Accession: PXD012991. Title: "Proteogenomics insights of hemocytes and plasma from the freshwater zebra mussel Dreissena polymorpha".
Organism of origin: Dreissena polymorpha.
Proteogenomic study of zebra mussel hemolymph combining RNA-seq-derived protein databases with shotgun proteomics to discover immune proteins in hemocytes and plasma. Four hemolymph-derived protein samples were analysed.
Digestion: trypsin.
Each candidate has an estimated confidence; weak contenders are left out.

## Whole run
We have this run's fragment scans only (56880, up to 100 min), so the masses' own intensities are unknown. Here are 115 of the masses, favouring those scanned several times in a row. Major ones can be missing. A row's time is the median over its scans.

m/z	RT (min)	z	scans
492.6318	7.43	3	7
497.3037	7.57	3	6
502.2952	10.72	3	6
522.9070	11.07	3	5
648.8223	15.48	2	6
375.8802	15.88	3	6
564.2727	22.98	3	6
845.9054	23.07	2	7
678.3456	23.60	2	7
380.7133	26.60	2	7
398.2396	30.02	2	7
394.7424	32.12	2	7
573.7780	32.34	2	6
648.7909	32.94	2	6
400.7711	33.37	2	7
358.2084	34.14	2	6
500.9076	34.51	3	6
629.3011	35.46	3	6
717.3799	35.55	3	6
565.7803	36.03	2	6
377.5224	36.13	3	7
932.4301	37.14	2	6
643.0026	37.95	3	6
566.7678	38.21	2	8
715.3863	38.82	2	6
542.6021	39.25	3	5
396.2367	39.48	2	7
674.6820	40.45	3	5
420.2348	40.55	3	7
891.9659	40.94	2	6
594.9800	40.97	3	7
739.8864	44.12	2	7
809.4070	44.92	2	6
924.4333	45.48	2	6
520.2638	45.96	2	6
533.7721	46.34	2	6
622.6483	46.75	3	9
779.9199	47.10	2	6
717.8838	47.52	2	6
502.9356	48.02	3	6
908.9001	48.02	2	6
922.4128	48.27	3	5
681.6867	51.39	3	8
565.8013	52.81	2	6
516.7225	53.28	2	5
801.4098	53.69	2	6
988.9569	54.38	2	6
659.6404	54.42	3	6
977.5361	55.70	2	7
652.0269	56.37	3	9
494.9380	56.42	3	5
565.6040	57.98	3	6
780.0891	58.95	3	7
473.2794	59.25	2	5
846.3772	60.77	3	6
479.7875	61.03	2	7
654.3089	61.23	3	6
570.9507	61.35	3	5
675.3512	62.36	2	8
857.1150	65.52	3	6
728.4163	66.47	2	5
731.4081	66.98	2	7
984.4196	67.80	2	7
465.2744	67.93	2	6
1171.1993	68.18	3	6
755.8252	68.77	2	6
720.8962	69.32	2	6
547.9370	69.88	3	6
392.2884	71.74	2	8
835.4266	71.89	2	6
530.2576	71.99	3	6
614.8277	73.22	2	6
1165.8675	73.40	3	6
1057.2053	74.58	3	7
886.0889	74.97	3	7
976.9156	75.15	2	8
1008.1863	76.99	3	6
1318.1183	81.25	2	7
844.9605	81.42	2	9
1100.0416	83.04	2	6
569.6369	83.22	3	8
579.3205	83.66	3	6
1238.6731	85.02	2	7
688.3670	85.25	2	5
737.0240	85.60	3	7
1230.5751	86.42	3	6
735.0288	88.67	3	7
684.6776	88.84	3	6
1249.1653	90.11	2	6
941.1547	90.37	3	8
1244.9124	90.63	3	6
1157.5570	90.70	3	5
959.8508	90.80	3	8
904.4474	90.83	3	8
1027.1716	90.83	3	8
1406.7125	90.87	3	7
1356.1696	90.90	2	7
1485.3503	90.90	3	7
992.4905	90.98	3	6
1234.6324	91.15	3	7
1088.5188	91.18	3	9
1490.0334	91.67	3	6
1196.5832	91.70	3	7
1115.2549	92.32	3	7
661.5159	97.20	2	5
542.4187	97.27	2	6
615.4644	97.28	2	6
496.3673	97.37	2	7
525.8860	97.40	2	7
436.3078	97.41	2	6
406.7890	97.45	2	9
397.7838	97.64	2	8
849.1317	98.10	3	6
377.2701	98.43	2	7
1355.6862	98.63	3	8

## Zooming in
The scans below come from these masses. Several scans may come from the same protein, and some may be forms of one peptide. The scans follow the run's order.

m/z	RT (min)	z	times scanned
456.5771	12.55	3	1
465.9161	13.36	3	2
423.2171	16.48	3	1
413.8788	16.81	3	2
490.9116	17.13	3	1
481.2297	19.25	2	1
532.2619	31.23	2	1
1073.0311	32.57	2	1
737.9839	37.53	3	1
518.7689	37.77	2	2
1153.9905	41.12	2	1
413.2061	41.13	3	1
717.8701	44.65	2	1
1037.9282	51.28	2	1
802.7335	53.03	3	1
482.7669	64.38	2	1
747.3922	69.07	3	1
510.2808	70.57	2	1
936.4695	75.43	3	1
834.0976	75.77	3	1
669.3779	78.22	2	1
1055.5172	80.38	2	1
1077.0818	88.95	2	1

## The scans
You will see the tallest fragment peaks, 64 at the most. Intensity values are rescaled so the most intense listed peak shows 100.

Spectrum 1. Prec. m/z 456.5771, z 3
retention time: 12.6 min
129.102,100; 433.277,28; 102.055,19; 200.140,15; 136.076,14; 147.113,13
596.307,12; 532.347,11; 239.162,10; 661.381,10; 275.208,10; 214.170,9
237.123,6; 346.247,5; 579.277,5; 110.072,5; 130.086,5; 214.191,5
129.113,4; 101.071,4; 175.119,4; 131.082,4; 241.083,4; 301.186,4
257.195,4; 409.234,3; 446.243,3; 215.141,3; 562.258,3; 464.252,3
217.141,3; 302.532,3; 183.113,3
Identified fragments:
147.11	y1 +K
275.21	y2 +K
346.25	y3 +A
433.28	y4 +S
217.14	y4^2
532.35	y5 +V
661.38	y6 +E
200.14	b2 +KA
301.19	b3 +T
464.25	b4 +Y
579.28	b5 +D
129.10	y1-18
130.09	y1-17
257.20	y2-18
183.11	b2-17
446.24	b4-18
562.26	b5-17
101.07	immonium Q
102.06	immonium E
136.08	immonium Y
Peptide: KATYDQEVSAKK (very strong, 99%)
From: Band 7 domain-containing protein (DPMN_150656, A0A9D4FI36)

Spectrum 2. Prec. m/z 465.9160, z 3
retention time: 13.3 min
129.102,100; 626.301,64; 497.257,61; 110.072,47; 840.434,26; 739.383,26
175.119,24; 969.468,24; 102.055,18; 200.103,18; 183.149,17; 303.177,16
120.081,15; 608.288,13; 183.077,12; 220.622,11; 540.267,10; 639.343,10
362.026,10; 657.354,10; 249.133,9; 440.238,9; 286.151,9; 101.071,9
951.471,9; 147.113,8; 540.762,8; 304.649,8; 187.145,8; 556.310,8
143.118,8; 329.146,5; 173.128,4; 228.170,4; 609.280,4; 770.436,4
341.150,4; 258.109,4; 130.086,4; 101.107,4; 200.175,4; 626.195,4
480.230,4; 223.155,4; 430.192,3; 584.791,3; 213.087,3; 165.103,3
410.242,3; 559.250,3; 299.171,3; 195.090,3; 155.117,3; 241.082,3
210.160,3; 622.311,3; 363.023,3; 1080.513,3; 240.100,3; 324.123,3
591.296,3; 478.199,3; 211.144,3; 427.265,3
Identified fragments:
175.12	y1 +R
303.18	y2 +Q
440.24	y3 +H
220.62	y3^2
497.26	y4 +G
249.13	y4^2
626.30	y5 +E
739.38	y6 +L
840.43	y7 +T
969.47	y8 +E
584.79	y10^2 +AQ
228.17	b2 +KV
427.27	b4 +AQ
556.31	b5 +E
657.35	b6 +T
770.44	b7 +L
286.15	y2-17
480.23	y4-17
608.29	y5-18
609.28	y5-17
304.65	y5-18^2
951.47	y8-18
1080.51	y9-17
540.27	y9-18^2
540.76	y9-17^2
210.16	b2-18
211.14	b2-17
410.24	b4-17
639.34	b6-18
101.11	a1
200.18	a2
200.10	int(AQ)
240.10	int(QE-18)
258.11	int(QE)
299.17	int(VAQ)
329.15	int(AQE)
430.19	int(AQET)
101.07	immonium Q
102.06	immonium E
110.07	immonium H
Peptide: KVAQETLEGHQR (very strong, 99%)
From: Band 7 domain-containing protein (DPMN_150656, A0A9D4FI36)

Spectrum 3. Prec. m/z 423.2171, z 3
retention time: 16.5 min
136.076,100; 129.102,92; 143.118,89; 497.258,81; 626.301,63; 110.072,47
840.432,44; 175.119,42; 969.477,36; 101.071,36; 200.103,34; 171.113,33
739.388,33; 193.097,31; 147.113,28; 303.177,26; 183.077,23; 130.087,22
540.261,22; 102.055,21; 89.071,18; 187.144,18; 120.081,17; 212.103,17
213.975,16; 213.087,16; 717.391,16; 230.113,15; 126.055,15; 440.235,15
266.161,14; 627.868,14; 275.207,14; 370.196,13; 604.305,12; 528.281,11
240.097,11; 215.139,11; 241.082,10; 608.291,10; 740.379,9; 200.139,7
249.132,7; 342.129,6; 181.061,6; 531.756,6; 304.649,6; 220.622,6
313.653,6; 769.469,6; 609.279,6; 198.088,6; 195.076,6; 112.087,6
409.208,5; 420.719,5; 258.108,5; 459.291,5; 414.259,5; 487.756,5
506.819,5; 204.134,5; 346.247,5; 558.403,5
Against scan 2, the neutral mass is about 128.10 Da lighter. Shared peaks include scan 2's y3, y3^2, y4, y4^2, y5, y6, y7 and y8.
Identified fragments:
175.12	y1 +R
303.18	y2 +Q
440.24	y3 +H
220.62	y3^2
497.26	y4 +G
249.13	y4^2
626.30	y5 +E
313.65	y5^2
739.39	y6 +L
370.20	y6^2
840.43	y7 +T
420.72	y7^2
969.48	y8 +E
171.11	b2 +VA
608.29	y5-18
609.28	y5-17
304.65	y5-18^2
540.26	y9-18^2
143.12	a2
187.14	int(TL-28)
200.10	int(AQ)
215.14	int(TL)
230.11	int(QE-28)
240.10	int(QE-18)
258.11	int(QE)
101.07	immonium Q
102.06	immonium E
110.07	immonium H
112.09	immonium R-17
Peptide: VAQETLEGHQR (very strong, 99%)
From: Band 7 domain-containing protein (DPMN_150656, A0A9D4FI36)

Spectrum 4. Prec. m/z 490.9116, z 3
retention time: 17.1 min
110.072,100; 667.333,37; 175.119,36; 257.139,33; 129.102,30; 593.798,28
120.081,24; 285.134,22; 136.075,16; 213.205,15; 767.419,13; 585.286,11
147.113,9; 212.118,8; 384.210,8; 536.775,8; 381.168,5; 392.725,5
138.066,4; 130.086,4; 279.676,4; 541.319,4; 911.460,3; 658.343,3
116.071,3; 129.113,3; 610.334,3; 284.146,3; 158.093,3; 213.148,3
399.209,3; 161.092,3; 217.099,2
Identified fragments:
175.12	y1 +R
279.68	y4^2 +NIR
392.73	y6^2 +PE
536.78	y10^2
593.80	y11^2 +N
667.33	y12^2 +F
285.13	b2 +HF
158.09	y1-17
541.32	y4-17
767.42	y6-17
384.21	y6-17^2
911.46	y8-17
585.29	y11-17^2
381.17	b3-18
257.14	a2
110.07	immonium H
120.08	immonium F
129.11	immonium R
Peptide: HFNGSGSPENIRR (very strong, 99%)
From: Poly [ADP-ribose] polymerase 12 (DPMN_076555, A0A9D4BQM2)

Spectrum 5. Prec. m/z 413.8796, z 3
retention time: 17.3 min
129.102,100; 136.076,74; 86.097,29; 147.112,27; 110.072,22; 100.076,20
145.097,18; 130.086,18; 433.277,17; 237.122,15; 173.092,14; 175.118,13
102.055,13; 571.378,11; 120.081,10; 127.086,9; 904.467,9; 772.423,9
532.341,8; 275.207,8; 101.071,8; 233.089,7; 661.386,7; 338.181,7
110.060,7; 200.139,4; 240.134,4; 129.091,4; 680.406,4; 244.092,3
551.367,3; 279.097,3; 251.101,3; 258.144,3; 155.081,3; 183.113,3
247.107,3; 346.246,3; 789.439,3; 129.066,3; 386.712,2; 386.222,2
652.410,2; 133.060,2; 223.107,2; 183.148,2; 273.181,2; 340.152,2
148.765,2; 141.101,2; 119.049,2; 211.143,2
Against scan 1, the neutral mass is about 128.09 Da lighter. Recurring here: that scan's y1, y2, y3, y4, y5 and y6. Shifted by that mass: that scan's b3 to 173.09 (b2 here).
Identified fragments:
147.11	y1 +K
275.21	y2 +K
346.25	y3 +A
433.28	y4 +S
532.34	y5 +V
661.39	y6 +E
789.44	y7 +Q
904.47	y8 +D
173.09	b2 +AT
129.10	y1-18
130.09	y1-17
772.42	y7-17
386.22	y7-18^2
386.71	y7-17^2
155.08	b2-18
145.10	a2
240.13	int(VSA-18)
258.14	int(VSA)
101.07	immonium Q
102.06	immonium E
136.08	immonium Y
Peptide: ATYDQEVSAKK (very strong, 99%)
From: Band 7 domain-containing protein (DPMN_150656, A0A9D4FI36)

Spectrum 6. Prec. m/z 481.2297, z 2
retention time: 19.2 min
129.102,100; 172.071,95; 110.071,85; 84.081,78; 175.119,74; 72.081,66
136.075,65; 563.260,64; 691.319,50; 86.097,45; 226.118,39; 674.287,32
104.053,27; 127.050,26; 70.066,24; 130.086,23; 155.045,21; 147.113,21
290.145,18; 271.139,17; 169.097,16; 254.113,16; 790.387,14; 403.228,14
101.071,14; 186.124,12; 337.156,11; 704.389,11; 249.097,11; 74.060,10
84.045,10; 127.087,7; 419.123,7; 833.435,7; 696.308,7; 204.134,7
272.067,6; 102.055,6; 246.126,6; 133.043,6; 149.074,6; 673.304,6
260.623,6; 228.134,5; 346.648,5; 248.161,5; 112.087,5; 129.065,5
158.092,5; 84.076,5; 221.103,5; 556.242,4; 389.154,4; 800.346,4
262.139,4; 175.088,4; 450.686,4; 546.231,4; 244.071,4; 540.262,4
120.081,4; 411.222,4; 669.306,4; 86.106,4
Identified fragments:
175.12	y1 +R
290.15	y2 +D
403.23	y3 +I
563.26	y4 +C[Carbamidomethyl]
691.32	y5 +Q
790.39	y6 +V
172.07	b2 +GN
271.14	b3 +V
158.09	y1-17
546.23	y4-17
673.30	y5-18
674.29	y5-17
337.16	y5-18^2
155.05	b2-17
254.11	b3-17
228.13	int(VQ)
72.08	immonium V
84.05	immonium Q-17
86.10	immonium L/I
101.07	immonium Q
112.09	immonium R-17
133.04	immonium C(cam)
Peptide: GNVQC[Carbamidomethyl]IDR (very strong, 99%)
From: TROVE domain-containing protein (DPMN_100593, A0A9D4LG75)

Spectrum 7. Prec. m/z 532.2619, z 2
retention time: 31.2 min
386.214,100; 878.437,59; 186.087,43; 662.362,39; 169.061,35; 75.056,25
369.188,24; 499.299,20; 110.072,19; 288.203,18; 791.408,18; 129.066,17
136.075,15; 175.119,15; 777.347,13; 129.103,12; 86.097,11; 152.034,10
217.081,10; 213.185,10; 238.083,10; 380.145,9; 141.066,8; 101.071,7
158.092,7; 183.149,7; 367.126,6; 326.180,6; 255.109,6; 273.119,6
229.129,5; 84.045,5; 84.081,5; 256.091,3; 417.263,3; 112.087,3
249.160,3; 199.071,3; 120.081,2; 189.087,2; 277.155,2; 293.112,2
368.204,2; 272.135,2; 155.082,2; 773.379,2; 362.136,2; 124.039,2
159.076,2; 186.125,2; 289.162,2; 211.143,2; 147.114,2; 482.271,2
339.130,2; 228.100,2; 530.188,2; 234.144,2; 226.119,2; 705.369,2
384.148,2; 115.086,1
Identified fragments:
175.12	y1 +R
289.16	y3 +GG
386.21	y4 +P
499.30	y5 +I
662.36	y6 +Y
791.41	y7 +E
878.44	y8 +S
186.09	b2 +GQ
273.12	b3 +S
272.14	y3-17
368.20	y4-18
369.19	y4-17
482.27	y5-17
169.06	b2-17
255.11	b3-18
256.09	b3-17
384.15	b4-18
158.09	a2
155.08	int(PG)
183.15	int(IP-28)
189.09	int(SE-28)
199.07	int(SE-18)
211.14	int(IP)
217.08	int(SE)
249.16	int(YI-28)
277.16	int(YI)
293.11	int(EY)
362.14	int(SEY-18)
380.15	int(SEY)
84.05	immonium E-18
86.10	immonium L/I
101.07	immonium Q
112.09	immonium R-17
136.08	immonium Y
Peptide: GQSEYIPGGR (very strong, 99%)
From: Band 7 domain-containing protein (DPMN_150656, A0A9D4FI36)

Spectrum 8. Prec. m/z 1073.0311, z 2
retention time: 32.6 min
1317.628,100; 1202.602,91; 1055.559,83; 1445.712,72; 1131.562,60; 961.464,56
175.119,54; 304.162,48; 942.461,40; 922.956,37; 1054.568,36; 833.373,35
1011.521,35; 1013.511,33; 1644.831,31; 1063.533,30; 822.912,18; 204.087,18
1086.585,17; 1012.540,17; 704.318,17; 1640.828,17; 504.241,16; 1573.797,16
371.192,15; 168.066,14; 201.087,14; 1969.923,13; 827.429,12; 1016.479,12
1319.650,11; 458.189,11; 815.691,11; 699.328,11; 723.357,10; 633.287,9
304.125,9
Identified fragments:
175.12	y1 +R
304.16	y2 +E
504.24	y4 +AE
633.29	y5 +E
704.32	y6 +A
833.37	y7 +E
961.46	y8 +K
1131.56	y10 +GI
1202.60	y11 +A
1317.63	y12 +D
1445.71	y13 +K
723.36	y13^2
1573.80	y14 +Q
1644.83	y15 +A
822.91	y15^2
922.96	y17^2 +AE
371.19	b4
699.33	b7 +EAQ
827.43	b8 +K
942.46	b9 +D
1640.83	b16
1969.92	b19 +AEE
1063.53	prec-18^2
201.09	int(EA)
Peptide: IGEAEAQKDAGIKEAEAEER selected as M+1 (very strong, 99%)
From: Band 7 domain-containing protein (DPMN_150656, A0A9D4FI36)

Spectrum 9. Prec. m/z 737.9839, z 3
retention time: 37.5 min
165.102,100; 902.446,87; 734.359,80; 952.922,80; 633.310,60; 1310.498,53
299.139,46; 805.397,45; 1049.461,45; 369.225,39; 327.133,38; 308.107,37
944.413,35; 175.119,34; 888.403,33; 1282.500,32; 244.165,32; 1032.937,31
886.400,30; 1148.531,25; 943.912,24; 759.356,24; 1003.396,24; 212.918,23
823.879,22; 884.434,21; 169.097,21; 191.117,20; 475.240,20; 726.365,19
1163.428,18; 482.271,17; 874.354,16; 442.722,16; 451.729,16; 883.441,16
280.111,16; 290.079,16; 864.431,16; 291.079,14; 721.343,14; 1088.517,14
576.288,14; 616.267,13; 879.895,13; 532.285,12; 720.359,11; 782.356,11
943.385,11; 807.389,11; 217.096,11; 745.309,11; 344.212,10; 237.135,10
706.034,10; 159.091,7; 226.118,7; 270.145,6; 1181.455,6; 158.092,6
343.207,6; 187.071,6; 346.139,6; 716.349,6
Identified fragments:
175.12	y1 +R
475.24	y4 +GWG
576.29	y5 +T
633.31	y6 +G
734.36	y7 +T
805.40	y8 +A
902.45	y9 +P
451.73	y9^2
1088.52	y11 +GE
759.36	y15^2
823.88	y16^2 +E
888.40	y17^2 +E
952.92	y18^2 +E
1032.94	y19^2 +C[Carbamidomethyl]
308.11	b2 +FC[Carbamidomethyl]
1181.46	b10
1310.50	b11 +E
158.09	y1-17
716.35	y7-18
884.43	y9-18
442.72	y9-18^2
879.90	y17-17^2
943.91	y18-18^2
944.41	y18-17^2
280.11	a2
1282.50	a11
169.10	int(PA)
187.07	int(GE)
270.15	int(PAT)
290.08	int(C[Carbamidomethyl]E)
159.09	immonium W
Peptide: FC[Carbamidomethyl]EEESRGEGEPATGTGWGR (very strong, 99%)
From: TROVE domain-containing protein (DPMN_100593, A0A9D4LG75)

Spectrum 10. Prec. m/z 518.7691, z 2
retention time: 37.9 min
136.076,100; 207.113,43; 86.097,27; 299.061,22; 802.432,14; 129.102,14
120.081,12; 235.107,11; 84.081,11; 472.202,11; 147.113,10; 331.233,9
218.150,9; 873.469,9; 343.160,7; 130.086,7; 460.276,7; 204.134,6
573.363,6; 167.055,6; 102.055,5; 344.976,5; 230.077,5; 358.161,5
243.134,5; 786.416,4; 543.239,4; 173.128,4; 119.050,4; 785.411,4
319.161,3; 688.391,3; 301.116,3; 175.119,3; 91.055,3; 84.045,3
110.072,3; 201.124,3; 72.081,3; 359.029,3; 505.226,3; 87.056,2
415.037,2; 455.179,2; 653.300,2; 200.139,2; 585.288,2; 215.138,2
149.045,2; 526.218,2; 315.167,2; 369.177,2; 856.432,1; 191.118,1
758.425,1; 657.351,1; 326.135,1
Identified fragments:
147.11	y1 +K
218.15	y2 +A
331.23	y3 +I
460.28	y4 +E
573.36	y5 +I
688.39	y6 +D
802.43	y7 +N
873.47	y8 +A
235.11	b2 +YA
129.10	y1-18
130.09	y1-17
200.14	y2-18
201.12	y2-17
856.43	y8-17
207.11	a2
215.14	int(IE-28)
230.08	int(ND)
243.13	int(IE)
301.12	int(AND)
343.16	int(NDI)
358.16	int(DIE)
472.20	int(NDIE)
84.05	immonium E-18
84.08	immonium K-17
86.10	immonium L/I
87.06	immonium N
102.06	immonium E
136.08	immonium Y
Peptide: YANDIEIAK (very strong, 99%)
From: Band 7 domain-containing protein (DPMN_150656, A0A9D4FI36)

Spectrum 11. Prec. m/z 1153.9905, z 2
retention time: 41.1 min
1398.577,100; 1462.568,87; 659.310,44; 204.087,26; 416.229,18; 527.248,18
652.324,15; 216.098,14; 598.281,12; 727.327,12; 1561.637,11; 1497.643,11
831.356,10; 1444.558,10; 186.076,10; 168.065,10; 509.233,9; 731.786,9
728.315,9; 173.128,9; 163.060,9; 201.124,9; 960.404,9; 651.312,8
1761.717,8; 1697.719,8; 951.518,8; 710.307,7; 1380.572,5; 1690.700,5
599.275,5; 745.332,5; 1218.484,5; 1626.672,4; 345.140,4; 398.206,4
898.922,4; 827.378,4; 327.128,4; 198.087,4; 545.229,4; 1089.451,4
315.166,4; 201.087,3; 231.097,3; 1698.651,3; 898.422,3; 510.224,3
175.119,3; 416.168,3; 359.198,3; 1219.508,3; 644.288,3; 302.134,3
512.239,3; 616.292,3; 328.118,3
Identified fragments:
175.12	y1 +R
359.20	y3 +PS
416.23	y4 +G
659.31	y7 +GGE
831.36	y9 +GD
960.40	y10 +E
1089.45	y11 +E
545.23	y11^2
1218.48	y12 +E
1462.57	y14 +PM[Oxidation]
731.79	y14^2
1561.64	y15 +V
1690.70	y16 +E
201.12	b2 +SI
315.17	b3 +N
616.29	b6 +TEA
745.33	b7 +E
1761.72	b17
1398.58	y14-64
1444.56	y14-18
1497.64	y15-64
1697.72	y17-64
398.21	b4-18
527.25	b5-18
598.28	b6-18
599.28	b6-17
727.33	b7-18
728.32	b7-17
827.38	b8-17
173.13	a2
198.09	int(NT-18)
201.09	int(EA)
216.10	int(NT)
231.10	int(TE)
302.13	int(TEA)
327.13	int(NTE-18)
345.14	int(NTE)
Peptide: SINTEAEVPM[Oxidation]EEEGDGGEGPSR selected as M+1 (very strong, 98%)
From: TROVE domain-containing protein (DPMN_100593, A0A9D4LG75)

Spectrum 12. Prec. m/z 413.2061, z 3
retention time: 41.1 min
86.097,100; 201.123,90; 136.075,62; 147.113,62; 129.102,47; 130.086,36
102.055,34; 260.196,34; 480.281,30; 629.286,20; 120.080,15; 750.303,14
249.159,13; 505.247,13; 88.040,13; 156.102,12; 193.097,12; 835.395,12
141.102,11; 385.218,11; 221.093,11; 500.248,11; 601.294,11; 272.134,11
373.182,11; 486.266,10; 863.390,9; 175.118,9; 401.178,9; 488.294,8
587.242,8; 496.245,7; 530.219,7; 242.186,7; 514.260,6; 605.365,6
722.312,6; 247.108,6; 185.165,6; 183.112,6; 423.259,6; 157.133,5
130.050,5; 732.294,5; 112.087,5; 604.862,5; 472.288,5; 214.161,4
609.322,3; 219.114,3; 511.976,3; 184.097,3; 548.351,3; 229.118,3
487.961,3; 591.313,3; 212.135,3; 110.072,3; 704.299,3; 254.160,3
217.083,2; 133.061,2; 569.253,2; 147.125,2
Identified fragments:
147.11	y1 +K
260.20	y2 +L
423.26	y3 +Y
212.14	y3^2
480.28	y4 +G
609.32	y5 +E
505.25	y8^2 +RDE
229.12	b2 +DI
385.22	b3 +R
500.25	b4 +D
629.29	b5 +E
129.10	y1-18
130.09	y1-17
242.19	y2-18
591.31	y5-18
496.25	y8-18^2
88.04	a1
201.12	a2
601.29	a5
193.10	int(GY-28)
221.09	int(GY)
272.13	int(RD)
401.18	int(RDE)
514.26	int(IRDE)
530.22	int(RDEE)
86.10	immonium L/I
102.06	immonium E
112.09	immonium R-17
136.08	immonium Y
Peptide: DIRDEEGYLK (very strong, 99%)
From: Band 7 domain-containing protein (DPMN_150656, A0A9D4FI36)

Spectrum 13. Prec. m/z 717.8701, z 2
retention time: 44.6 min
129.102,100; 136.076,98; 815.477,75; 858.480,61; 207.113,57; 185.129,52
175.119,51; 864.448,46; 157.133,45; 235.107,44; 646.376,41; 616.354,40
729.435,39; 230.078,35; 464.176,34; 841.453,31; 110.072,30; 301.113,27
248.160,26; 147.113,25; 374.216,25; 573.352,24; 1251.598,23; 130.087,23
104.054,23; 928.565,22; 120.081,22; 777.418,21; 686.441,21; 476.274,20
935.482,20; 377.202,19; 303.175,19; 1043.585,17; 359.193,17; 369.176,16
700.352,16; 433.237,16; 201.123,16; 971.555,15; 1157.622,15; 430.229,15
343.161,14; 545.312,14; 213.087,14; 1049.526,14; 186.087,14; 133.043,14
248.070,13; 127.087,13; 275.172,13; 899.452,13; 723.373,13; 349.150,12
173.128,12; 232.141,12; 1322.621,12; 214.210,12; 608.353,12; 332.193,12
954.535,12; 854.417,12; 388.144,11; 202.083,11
Compared with scan 10, this peptide measures about 398.20 Da heavier. Recurring here: that scan's b2. Moved by the same mass: scan 10's y1 to 545.31 (y4 here), y2 to 616.35 (y5 here), y3 to 729.44 (y6 here), y4 to 858.48 (y7 here), y5 to 971.56 (y8 here).
Identified fragments:
175.12	y1 +R
303.18	y2 +Q
374.22	y3 +A
545.31	y4 +K[Carbamyl]
616.35	y5 +A
729.44	y6 +I
858.48	y7 +E
971.56	y8 +I
235.11	b2 +YA
349.15	b3 +N
464.18	b4 +D
841.45	y7-17
954.54	y8-17
207.11	a2
301.11	int(AND)
343.16	int(NDI)
136.08	immonium Y
Peptide: YANDIEIAK[Carbamyl]AQR (strong, 90%)
From: Band 7 domain-containing protein (DPMN_150656, A0A9D4FI36)

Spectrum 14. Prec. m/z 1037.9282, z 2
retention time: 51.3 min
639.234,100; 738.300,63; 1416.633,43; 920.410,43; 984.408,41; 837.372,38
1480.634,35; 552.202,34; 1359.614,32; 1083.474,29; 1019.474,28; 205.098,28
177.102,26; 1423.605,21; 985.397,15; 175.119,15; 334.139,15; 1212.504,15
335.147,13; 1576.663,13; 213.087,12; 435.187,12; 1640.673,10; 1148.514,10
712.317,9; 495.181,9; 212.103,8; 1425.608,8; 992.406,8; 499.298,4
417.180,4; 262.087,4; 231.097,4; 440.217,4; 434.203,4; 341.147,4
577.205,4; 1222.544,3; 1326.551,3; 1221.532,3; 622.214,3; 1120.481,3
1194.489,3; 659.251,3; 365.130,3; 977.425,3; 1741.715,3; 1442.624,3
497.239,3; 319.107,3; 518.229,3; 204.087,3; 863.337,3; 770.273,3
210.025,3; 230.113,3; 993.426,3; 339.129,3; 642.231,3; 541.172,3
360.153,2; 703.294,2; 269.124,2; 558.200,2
Identified fragments:
175.12	y1 +R
335.15	y2 +C[Carbamidomethyl]
495.18	y3 +C[Carbamidomethyl]
552.20	y4 +G
639.23	y5 +S
738.30	y6 +V
837.37	y7 +V
984.41	y8 +M[Oxidation]
1083.47	y9 +V
1212.50	y10 +E
1326.55	y11 +N
1423.61	y12 +P
712.32	y12^2
1480.63	y13 +G
1640.67	y14 +C[Carbamidomethyl]
1741.72	y15 +T
205.10	b2 +GF
334.14	b3 +E
435.19	b4 +T
863.34	b8
622.21	y5-17
920.41	y8-64
1019.47	y9-64
1148.51	y10-64
1359.61	y12-64
1416.63	y13-64
1576.66	y14-64
417.18	b4-18
577.21	b5-18
177.10	a2
212.10	int(PN)
213.09	int(ET-18)
231.10	int(ET)
262.09	int(TC[Carbamidomethyl])
269.12	int(GPN)
319.11	int(TC[Carbamidomethyl]G)
341.15	int(PNE)
440.22	int(PNEV)
Peptide: GFETC[Carbamidomethyl]GPNEVM[Oxidation]VVSGC[Carbamidomethyl]C[Carbamidomethyl]R (very strong, 99%)
From: Band 7 domain-containing protein (DPMN_150656, A0A9D4FI36)

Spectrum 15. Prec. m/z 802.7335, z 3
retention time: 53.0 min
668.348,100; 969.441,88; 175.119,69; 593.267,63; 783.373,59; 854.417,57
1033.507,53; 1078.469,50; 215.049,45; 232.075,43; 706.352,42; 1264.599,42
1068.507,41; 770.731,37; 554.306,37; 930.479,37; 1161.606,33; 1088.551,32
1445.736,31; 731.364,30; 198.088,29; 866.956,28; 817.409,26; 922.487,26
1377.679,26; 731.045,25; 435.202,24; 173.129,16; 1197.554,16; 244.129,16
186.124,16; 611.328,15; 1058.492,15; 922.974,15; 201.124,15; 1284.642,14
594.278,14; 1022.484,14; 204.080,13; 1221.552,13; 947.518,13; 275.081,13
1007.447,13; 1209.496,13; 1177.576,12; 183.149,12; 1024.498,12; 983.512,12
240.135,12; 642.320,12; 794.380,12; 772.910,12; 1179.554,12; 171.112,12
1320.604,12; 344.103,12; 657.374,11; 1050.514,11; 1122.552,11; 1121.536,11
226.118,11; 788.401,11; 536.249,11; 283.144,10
Identified fragments:
435.20	y3 +C[Carbamidomethyl]QK
536.25	y4 +T
593.27	y5 +G
706.35	y6 +L
1033.51	y9 +NNV
1161.61	y10 +K
1445.74	y13 +GNL
772.91	y14^2 +V
866.96	y16^2 +TS
232.08	b2 +AC[Carbamidomethyl]
788.40	y7-17
922.49	y17-17^2
1121.54	b22-18^2
204.08	a2
226.12	int(SVG-18)
244.13	int(SVG)
275.08	int(C[Carbamidomethyl]GG)
Peptide: AC[Carbamidomethyl]GGSIQTSVGNLKNNVLGTC[Carbamidomethyl]QK (strong, 90%)
From: T-complex protein 1 subunit eta (DPMN_098689, A0A9D4R5W8)

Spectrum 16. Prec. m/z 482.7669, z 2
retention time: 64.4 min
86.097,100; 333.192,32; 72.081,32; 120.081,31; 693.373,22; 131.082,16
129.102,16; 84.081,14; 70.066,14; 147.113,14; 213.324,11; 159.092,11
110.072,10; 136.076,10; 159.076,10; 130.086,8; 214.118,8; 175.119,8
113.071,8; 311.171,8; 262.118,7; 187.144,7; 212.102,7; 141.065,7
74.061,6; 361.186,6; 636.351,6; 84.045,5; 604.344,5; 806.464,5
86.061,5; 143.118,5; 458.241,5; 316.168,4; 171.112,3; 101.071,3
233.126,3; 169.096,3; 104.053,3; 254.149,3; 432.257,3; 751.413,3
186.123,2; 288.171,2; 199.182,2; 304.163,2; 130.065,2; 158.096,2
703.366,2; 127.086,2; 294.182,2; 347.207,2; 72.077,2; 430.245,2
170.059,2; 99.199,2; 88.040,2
Identified fragments:
147.11	y1 +K
333.19	y2 +W
432.26	y3 +V
636.35	y5 +GF
693.37	y6 +G
806.46	y7 +L
159.08	b2 +GT
129.10	y1-18
130.09	y1-17
316.17	y2-17
141.07	b2-18
254.15	b3-18
311.17	b4-18
131.08	a2
143.12	int(LG-28)
171.11	int(LG)
262.12	int(GGF)
304.16	int(GFV)
361.19	int(GGFV)
72.08	immonium V
74.06	immonium T
84.08	immonium K-17
86.10	immonium L/I
120.08	immonium F
159.09	immonium W
Peptide: GTLGGFVWK (strong, 90%)
From: Uncharacterized protein (DPMN_071068, A0A9D3Z3W9)

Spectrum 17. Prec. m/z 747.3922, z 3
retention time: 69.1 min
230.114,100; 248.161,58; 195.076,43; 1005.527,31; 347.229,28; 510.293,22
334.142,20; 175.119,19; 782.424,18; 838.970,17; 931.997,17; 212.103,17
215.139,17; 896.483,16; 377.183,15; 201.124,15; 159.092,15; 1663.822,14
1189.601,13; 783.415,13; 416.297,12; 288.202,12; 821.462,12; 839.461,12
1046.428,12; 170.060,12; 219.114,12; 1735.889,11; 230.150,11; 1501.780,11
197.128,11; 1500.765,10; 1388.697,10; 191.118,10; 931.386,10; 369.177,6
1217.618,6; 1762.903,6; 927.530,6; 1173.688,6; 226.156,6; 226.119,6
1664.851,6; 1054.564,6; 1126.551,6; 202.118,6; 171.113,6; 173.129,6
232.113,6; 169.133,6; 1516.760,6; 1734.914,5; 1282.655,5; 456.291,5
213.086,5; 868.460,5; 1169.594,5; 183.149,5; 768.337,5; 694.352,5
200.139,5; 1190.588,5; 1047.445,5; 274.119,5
Identified fragments:
248.16	y2 +TK
347.23	y3 +V
510.29	y4 +Y
782.42	y13^2
838.97	y14^2 +L
896.48	y15^2 +D
932.00	y16^2 +A
1005.53	y17^2 +F
230.11	b2 +TQ
377.18	b3 +F
230.15	y2-18
212.10	b2-18
213.09	b2-17
202.12	a2
173.13	int(VT-28)
191.12	int(FA-28)
197.13	int(LT-18)
201.12	int(VT)
215.14	int(LT)
219.11	int(FA)
334.14	int(FAD)
Peptide: TQFADLTENERLPTIYVTK selected as M+1 (very strong, 99%)
From: Uncharacterized protein (DPMN_071068, A0A9D3Z3W9)

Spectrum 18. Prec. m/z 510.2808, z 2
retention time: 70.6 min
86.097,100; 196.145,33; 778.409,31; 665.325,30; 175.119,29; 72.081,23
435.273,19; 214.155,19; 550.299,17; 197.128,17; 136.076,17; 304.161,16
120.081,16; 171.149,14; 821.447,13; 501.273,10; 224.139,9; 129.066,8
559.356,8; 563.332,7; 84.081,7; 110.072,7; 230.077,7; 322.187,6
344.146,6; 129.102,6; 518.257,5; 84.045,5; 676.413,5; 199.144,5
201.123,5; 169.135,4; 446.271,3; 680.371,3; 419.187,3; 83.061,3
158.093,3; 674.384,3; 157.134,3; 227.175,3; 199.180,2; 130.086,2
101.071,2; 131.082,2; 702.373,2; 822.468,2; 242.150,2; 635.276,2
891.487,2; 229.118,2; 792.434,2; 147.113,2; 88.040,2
Identified fragments:
175.12	y1 +R
322.19	y2 +F
435.27	y3 +I
550.30	y4 +D
665.33	y5 +D
778.41	y6 +I
891.49	y7 +I
242.15	b2 +QI
158.09	y1-17
224.14	b2-18
101.07	a1
214.16	a2
501.27	prec-18^2
199.18	int(II-28)
201.12	int(ID-28)
227.18	int(II)
229.12	int(ID)
344.15	int(IDD)
84.05	immonium Q-17
86.10	immonium L/I
88.04	immonium D
120.08	immonium F
Peptide: QIIDDIFR (very strong, 99%)
From: Poly [ADP-ribose] polymerase 12 (DPMN_076555, A0A9D4BQM2)

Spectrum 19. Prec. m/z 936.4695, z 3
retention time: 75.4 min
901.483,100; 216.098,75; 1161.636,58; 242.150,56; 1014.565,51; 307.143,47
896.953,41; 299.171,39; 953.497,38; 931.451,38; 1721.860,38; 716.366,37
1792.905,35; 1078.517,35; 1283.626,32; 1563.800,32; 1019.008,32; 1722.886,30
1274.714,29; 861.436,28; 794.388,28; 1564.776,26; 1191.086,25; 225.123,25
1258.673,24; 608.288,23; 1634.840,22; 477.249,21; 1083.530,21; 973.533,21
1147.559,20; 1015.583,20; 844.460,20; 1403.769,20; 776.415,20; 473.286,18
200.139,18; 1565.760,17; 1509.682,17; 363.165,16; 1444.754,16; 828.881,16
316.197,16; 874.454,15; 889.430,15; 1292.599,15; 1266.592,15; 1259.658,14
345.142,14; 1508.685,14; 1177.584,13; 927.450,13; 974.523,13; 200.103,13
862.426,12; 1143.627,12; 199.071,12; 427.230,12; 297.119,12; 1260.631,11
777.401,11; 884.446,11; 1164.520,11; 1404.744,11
Identified fragments:
473.29	y4
716.37	y6 +NE
844.46	y7 +K
901.48	y8 +G
1014.57	y9 +L
1161.64	y10 +F
1274.71	y11 +L
1403.77	y12 +E
1563.80	y13 +C[Carbamidomethyl]
1634.84	y14 +A
1721.86	y15 +S
861.44	y15^2
1792.91	y16 +A
896.95	y16^2
953.50	y17^2 +L
1019.01	y18^2 +M
1083.53	y19^2 +E
1147.56	y20^2 +Q
1191.09	y21^2 +S
1283.63	y23^2 +GQ
242.15	b2 +IQ
299.17	b3 +G
427.23	b4 +Q
884.45	y8-17
1143.63	y10-18
225.12	b2-17
200.10	int(AQ)
345.14	int(SQE)
Peptide: IQGQSQEMLASAC[Carbamidomethyl]ELFLGKNEAQVR (very strong, 99%)
From: Band 7 domain-containing protein (DPMN_150656, A0A9D4FI36)
Probably co-isolated: TNFSEDVFHSVMGLC[Carbamidomethyl]K/2 at m/z 935.93, with b2 216.10, y2 307.14, b3 363.17, y4 477.25, y5 608.29, y7 794.39, y8 931.45, y9 1078.52, y10 1177.58, y13 1508.69

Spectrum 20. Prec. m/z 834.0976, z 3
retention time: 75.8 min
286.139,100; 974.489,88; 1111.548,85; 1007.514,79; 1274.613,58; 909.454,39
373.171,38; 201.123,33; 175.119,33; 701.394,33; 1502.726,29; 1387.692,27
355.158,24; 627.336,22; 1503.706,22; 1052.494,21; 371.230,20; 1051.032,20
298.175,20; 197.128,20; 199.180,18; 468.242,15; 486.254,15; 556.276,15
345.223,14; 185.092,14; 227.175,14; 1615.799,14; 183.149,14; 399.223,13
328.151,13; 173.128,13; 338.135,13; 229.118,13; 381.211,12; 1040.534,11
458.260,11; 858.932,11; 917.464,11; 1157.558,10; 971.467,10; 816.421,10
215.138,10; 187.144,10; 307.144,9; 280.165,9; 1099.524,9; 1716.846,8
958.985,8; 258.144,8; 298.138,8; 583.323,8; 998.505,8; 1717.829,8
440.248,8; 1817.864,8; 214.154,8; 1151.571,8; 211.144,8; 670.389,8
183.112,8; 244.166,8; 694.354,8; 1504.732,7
Identified fragments:
175.12	y1 +R
345.22	y3 +AV
701.39	y6 +NLE
816.42	y7 +D
917.46	y8 +T
974.49	y9 +G
1111.55	y10 +H
556.28	y10^2
1274.61	y11 +Y
1387.69	y12 +L
694.35	y12^2
1502.73	y13 +D
1615.80	y14 +L
1716.85	y15 +T
858.93	y15^2
909.45	y16^2 +T
958.99	y17^2 +V
1007.51	y18^2 +P
1051.03	y19^2 +S
286.14	b3 +LGD
399.22	b4 +L
486.25	b5 +S
998.51	y18-18^2
381.21	b4-18
468.24	b5-18
258.14	a3
371.23	a4
458.26	a5
173.13	int(LS-28)
183.11	int(LS-18)
185.09	int(SP)
187.14	int(TL-28)
197.13	int(PV)
201.12	int(LS)
215.14	int(TL)
229.12	int(DL)
280.17	int(LSP-18)
298.18	int(LSP)
373.17	int(GDLS)
627.34	int(PVTTLD)
Peptide: LGDLSPVTTLDLYHGTDNLEAVR selected as M+1 (very strong, 99%)
From: Poly [ADP-ribose] polymerase 12 (DPMN_076555, A0A9D4BQM2)

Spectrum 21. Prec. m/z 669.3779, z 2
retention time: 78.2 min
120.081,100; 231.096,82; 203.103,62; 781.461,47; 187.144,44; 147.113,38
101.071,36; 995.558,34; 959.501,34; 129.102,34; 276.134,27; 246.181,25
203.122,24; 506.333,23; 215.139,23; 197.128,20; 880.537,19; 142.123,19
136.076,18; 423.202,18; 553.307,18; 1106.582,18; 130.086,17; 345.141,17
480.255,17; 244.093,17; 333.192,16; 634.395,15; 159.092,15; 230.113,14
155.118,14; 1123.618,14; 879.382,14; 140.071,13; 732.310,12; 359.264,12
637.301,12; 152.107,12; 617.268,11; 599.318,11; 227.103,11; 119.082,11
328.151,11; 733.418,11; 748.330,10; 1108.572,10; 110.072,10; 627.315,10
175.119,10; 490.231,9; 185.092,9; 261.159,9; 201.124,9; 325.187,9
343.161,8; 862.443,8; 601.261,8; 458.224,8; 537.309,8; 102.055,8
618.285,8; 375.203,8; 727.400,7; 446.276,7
Identified fragments:
147.11	y1 +K
246.18	y2 +V
359.26	y3 +I
506.33	y4 +F
634.40	y5 +Q
781.46	y6 +F
880.54	y7 +V
995.56	y8 +D
1123.62	y9 +Q
215.14	b2 +LT
458.22	b4 +QD
129.10	y1-18
130.09	y1-17
1106.58	y9-17
553.31	y9-18^2
197.13	b2-18
325.19	b3-18
187.14	a2
343.16	int(QDV)
345.14	int(TQD)
375.20	int(VFQ)
423.20	int(FQF)
490.23	int(QDVF)
101.07	immonium Q
120.08	immonium F
Peptide: LTQDVFQFIVK (very strong, 99%)
From: Poly [ADP-ribose] polymerase 12 (DPMN_076555, A0A9D4BQM2)

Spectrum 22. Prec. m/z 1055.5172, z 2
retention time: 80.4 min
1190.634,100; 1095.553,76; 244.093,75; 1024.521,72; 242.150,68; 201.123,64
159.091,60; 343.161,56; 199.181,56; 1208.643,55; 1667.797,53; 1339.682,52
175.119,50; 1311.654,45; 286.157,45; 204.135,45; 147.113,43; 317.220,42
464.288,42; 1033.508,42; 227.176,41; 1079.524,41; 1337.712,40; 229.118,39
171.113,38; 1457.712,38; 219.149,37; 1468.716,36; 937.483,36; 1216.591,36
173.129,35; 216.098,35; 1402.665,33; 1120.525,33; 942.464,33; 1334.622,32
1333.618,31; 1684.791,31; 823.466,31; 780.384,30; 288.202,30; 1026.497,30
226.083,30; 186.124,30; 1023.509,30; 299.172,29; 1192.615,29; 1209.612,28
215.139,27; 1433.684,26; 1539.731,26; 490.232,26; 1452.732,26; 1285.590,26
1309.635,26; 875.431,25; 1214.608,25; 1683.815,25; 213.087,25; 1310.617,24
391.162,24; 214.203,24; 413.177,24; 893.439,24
Compared with scan 19, the neutral mass is about 697.37 Da lighter. The peaks in common include that scan's b2 and b3. Moved by the same mass: that scan's y14 to 937.48 (y8 here), y16 to 1095.55 (y10 here).
Identified fragments:
147.11	y1 +K
204.14	y2 +G
317.22	y3 +L
464.29	y4 +F
937.48	y8
1024.52	y9 +S
1095.55	y10 +A
1208.64	y11 +L
1339.68	y12 +M
1468.72	y13 +E
1683.82	y15 +SQ
242.15	b2 +IQ
299.17	b3 +G
186.12	y2-18
1190.63	y11-18
Peptide: IQGQSQEMLASAC[Carbamidomethyl]ELFLGK (very strong, 99%)
From: Band 7 domain-containing protein (DPMN_150656, A0A9D4FI36)

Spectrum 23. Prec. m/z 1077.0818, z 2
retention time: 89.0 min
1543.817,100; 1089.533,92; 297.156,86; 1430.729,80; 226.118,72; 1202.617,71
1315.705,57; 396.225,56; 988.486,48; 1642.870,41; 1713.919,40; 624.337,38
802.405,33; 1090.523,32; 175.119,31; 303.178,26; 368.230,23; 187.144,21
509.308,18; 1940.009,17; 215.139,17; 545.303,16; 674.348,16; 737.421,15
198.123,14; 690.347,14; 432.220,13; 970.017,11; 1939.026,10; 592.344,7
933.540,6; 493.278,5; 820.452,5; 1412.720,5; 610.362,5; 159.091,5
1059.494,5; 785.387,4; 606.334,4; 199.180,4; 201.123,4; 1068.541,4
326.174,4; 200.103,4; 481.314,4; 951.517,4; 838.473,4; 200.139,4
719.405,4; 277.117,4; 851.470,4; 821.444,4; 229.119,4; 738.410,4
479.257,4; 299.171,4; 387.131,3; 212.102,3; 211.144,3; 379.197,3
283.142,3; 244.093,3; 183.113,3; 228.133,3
Identified fragments:
175.12	y1 +R
303.18	y2 +Q
432.22	y3 +E
545.30	y4 +L
674.35	y5 +E
802.41	y6 +Q
988.49	y7 +W
1089.53	y8 +T
1202.62	y9 +L
1315.71	y10 +L
1430.73	y11 +D
1543.82	y12 +L
1642.87	y13 +V
1713.92	y14 +A
1939.03	y16 +PQ
970.02	y16^2
215.14	b2 +TI
610.36	b6
838.47	b8 +LD
785.39	y6-17
1412.72	y11-18
493.28	b5-18
592.34	b6-18
820.45	b8-18
821.44	b8-17
933.54	b9-18
187.14	a2
198.12	int(PQ-28)
200.10	int(QA)
201.12	int(LD-28)
211.14	int(IP)
226.12	int(PQ)
229.12	int(LD)
297.16	int(PQA)
299.17	int(QAV)
396.23	int(PQAV)
509.31	int(PQAVL)
624.34	int(PQAVLD)
159.09	immonium W
Peptide: TIPQAVLDLLTWQELEQR (very strong, 99%)
From: E3 ubiquitin-protein ligase HECTD3 (DPMN_089895, A0A9D4KXM8)

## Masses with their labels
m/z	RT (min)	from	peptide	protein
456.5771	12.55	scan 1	KATYDQEVSAKK	Band 7 domain-containing protein (A0A9D4FI36)
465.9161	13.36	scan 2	KVAQETLEGHQR	Band 7 domain-containing protein (A0A9D4FI36)
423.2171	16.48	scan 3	VAQETLEGHQR	Band 7 domain-containing protein (A0A9D4FI36)
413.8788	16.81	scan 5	ATYDQEVSAKK	Band 7 domain-containing protein (A0A9D4FI36)
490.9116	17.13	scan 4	HFNGSGSPENIRR	Poly [ADP-ribose] polymerase 12 (A0A9D4BQM2)
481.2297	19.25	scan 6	GNVQC[Carbamidomethyl]IDR	TROVE domain-containing protein (A0A9D4LG75)
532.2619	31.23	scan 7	GQSEYIPGGR	Band 7 domain-containing protein (A0A9D4FI36)
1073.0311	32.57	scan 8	IGEAEAQKDAGIKEAEAEER selected as M+1	Band 7 domain-containing protein (A0A9D4FI36)
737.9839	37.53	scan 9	FC[Carbamidomethyl]EEESRGEGEPATGTGWGR	TROVE domain-containing protein (A0A9D4LG75)
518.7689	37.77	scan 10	YANDIEIAK	Band 7 domain-containing protein (A0A9D4FI36)
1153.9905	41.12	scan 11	SINTEAEVPM[Oxidation]EEEGDGGEGPSR selected as M+1	TROVE domain-containing protein (A0A9D4LG75)
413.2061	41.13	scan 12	DIRDEEGYLK	Band 7 domain-containing protein (A0A9D4FI36)
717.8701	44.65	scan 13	YANDIEIAK[Carbamyl]AQR	Band 7 domain-containing protein (A0A9D4FI36)
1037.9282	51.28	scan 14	GFETC[Carbamidomethyl]GPNEVM[Oxidation]VVSGC[Carbamidomethyl]C[Carbamidomethyl]R	Band 7 domain-containing protein (A0A9D4FI36)
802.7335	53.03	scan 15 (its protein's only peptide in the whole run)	AC[Carbamidomethyl]GGSIQTSVGNLKNNVLGTC[Carbamidomethyl]QK	T-complex protein 1 subunit eta (A0A9D4R5W8) (rests on one peptide)
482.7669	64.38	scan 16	GTLGGFVWK	Uncharacterized protein (A0A9D3Z3W9)
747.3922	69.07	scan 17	TQFADLTENERLPTIYVTK selected as M+1	Uncharacterized protein (A0A9D3Z3W9)
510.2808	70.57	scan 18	QIIDDIFR	Poly [ADP-ribose] polymerase 12 (A0A9D4BQM2)
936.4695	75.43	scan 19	IQGQSQEMLASAC[Carbamidomethyl]ELFLGKNEAQVR	Band 7 domain-containing protein (A0A9D4FI36)
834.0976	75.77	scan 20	LGDLSPVTTLDLYHGTDNLEAVR selected as M+1	Poly [ADP-ribose] polymerase 12 (A0A9D4BQM2)
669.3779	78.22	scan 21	LTQDVFQFIVK	Poly [ADP-ribose] polymerase 12 (A0A9D4BQM2)
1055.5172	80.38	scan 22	IQGQSQEMLASAC[Carbamidomethyl]ELFLGK	Band 7 domain-containing protein (A0A9D4FI36)
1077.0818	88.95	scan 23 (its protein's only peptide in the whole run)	TIPQAVLDLLTWQELEQR	E3 ubiquitin-protein ligase HECTD3 (A0A9D4KXM8) (rests on one peptide)

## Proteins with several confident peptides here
- Scans 1, 2, 3, 5, 7, 8, 10, 12, 13, 14, 19 and 22: 12 peptides of Band 7 domain-containing protein (DPMN_150656, A0A9D4FI36). These scans cover residues 2-29, 74-110, 154-163, 179-198, 204-215 and 221-232 of its 428 residues.
- Scans 4, 18, 20 and 21: 4 peptides of Poly [ADP-ribose] polymerase 12 (DPMN_076555, A0A9D4BQM2). These scans cover residues 495-507, 719-729, 1207-1214 and 1239-1261 of its 1387 residues.
- Scans 6, 9 and 11: 3 peptides of TROVE domain-containing protein (DPMN_100593, A0A9D4LG75). These scans cover residues 64-71, 139-158 and 334-355 of its 586 residues.
- Scans 16 and 17: 2 peptides of Uncharacterized protein (DPMN_071068, A0A9D3Z3W9). These scans cover residues 92-110 and 376-384 of its 653 residues.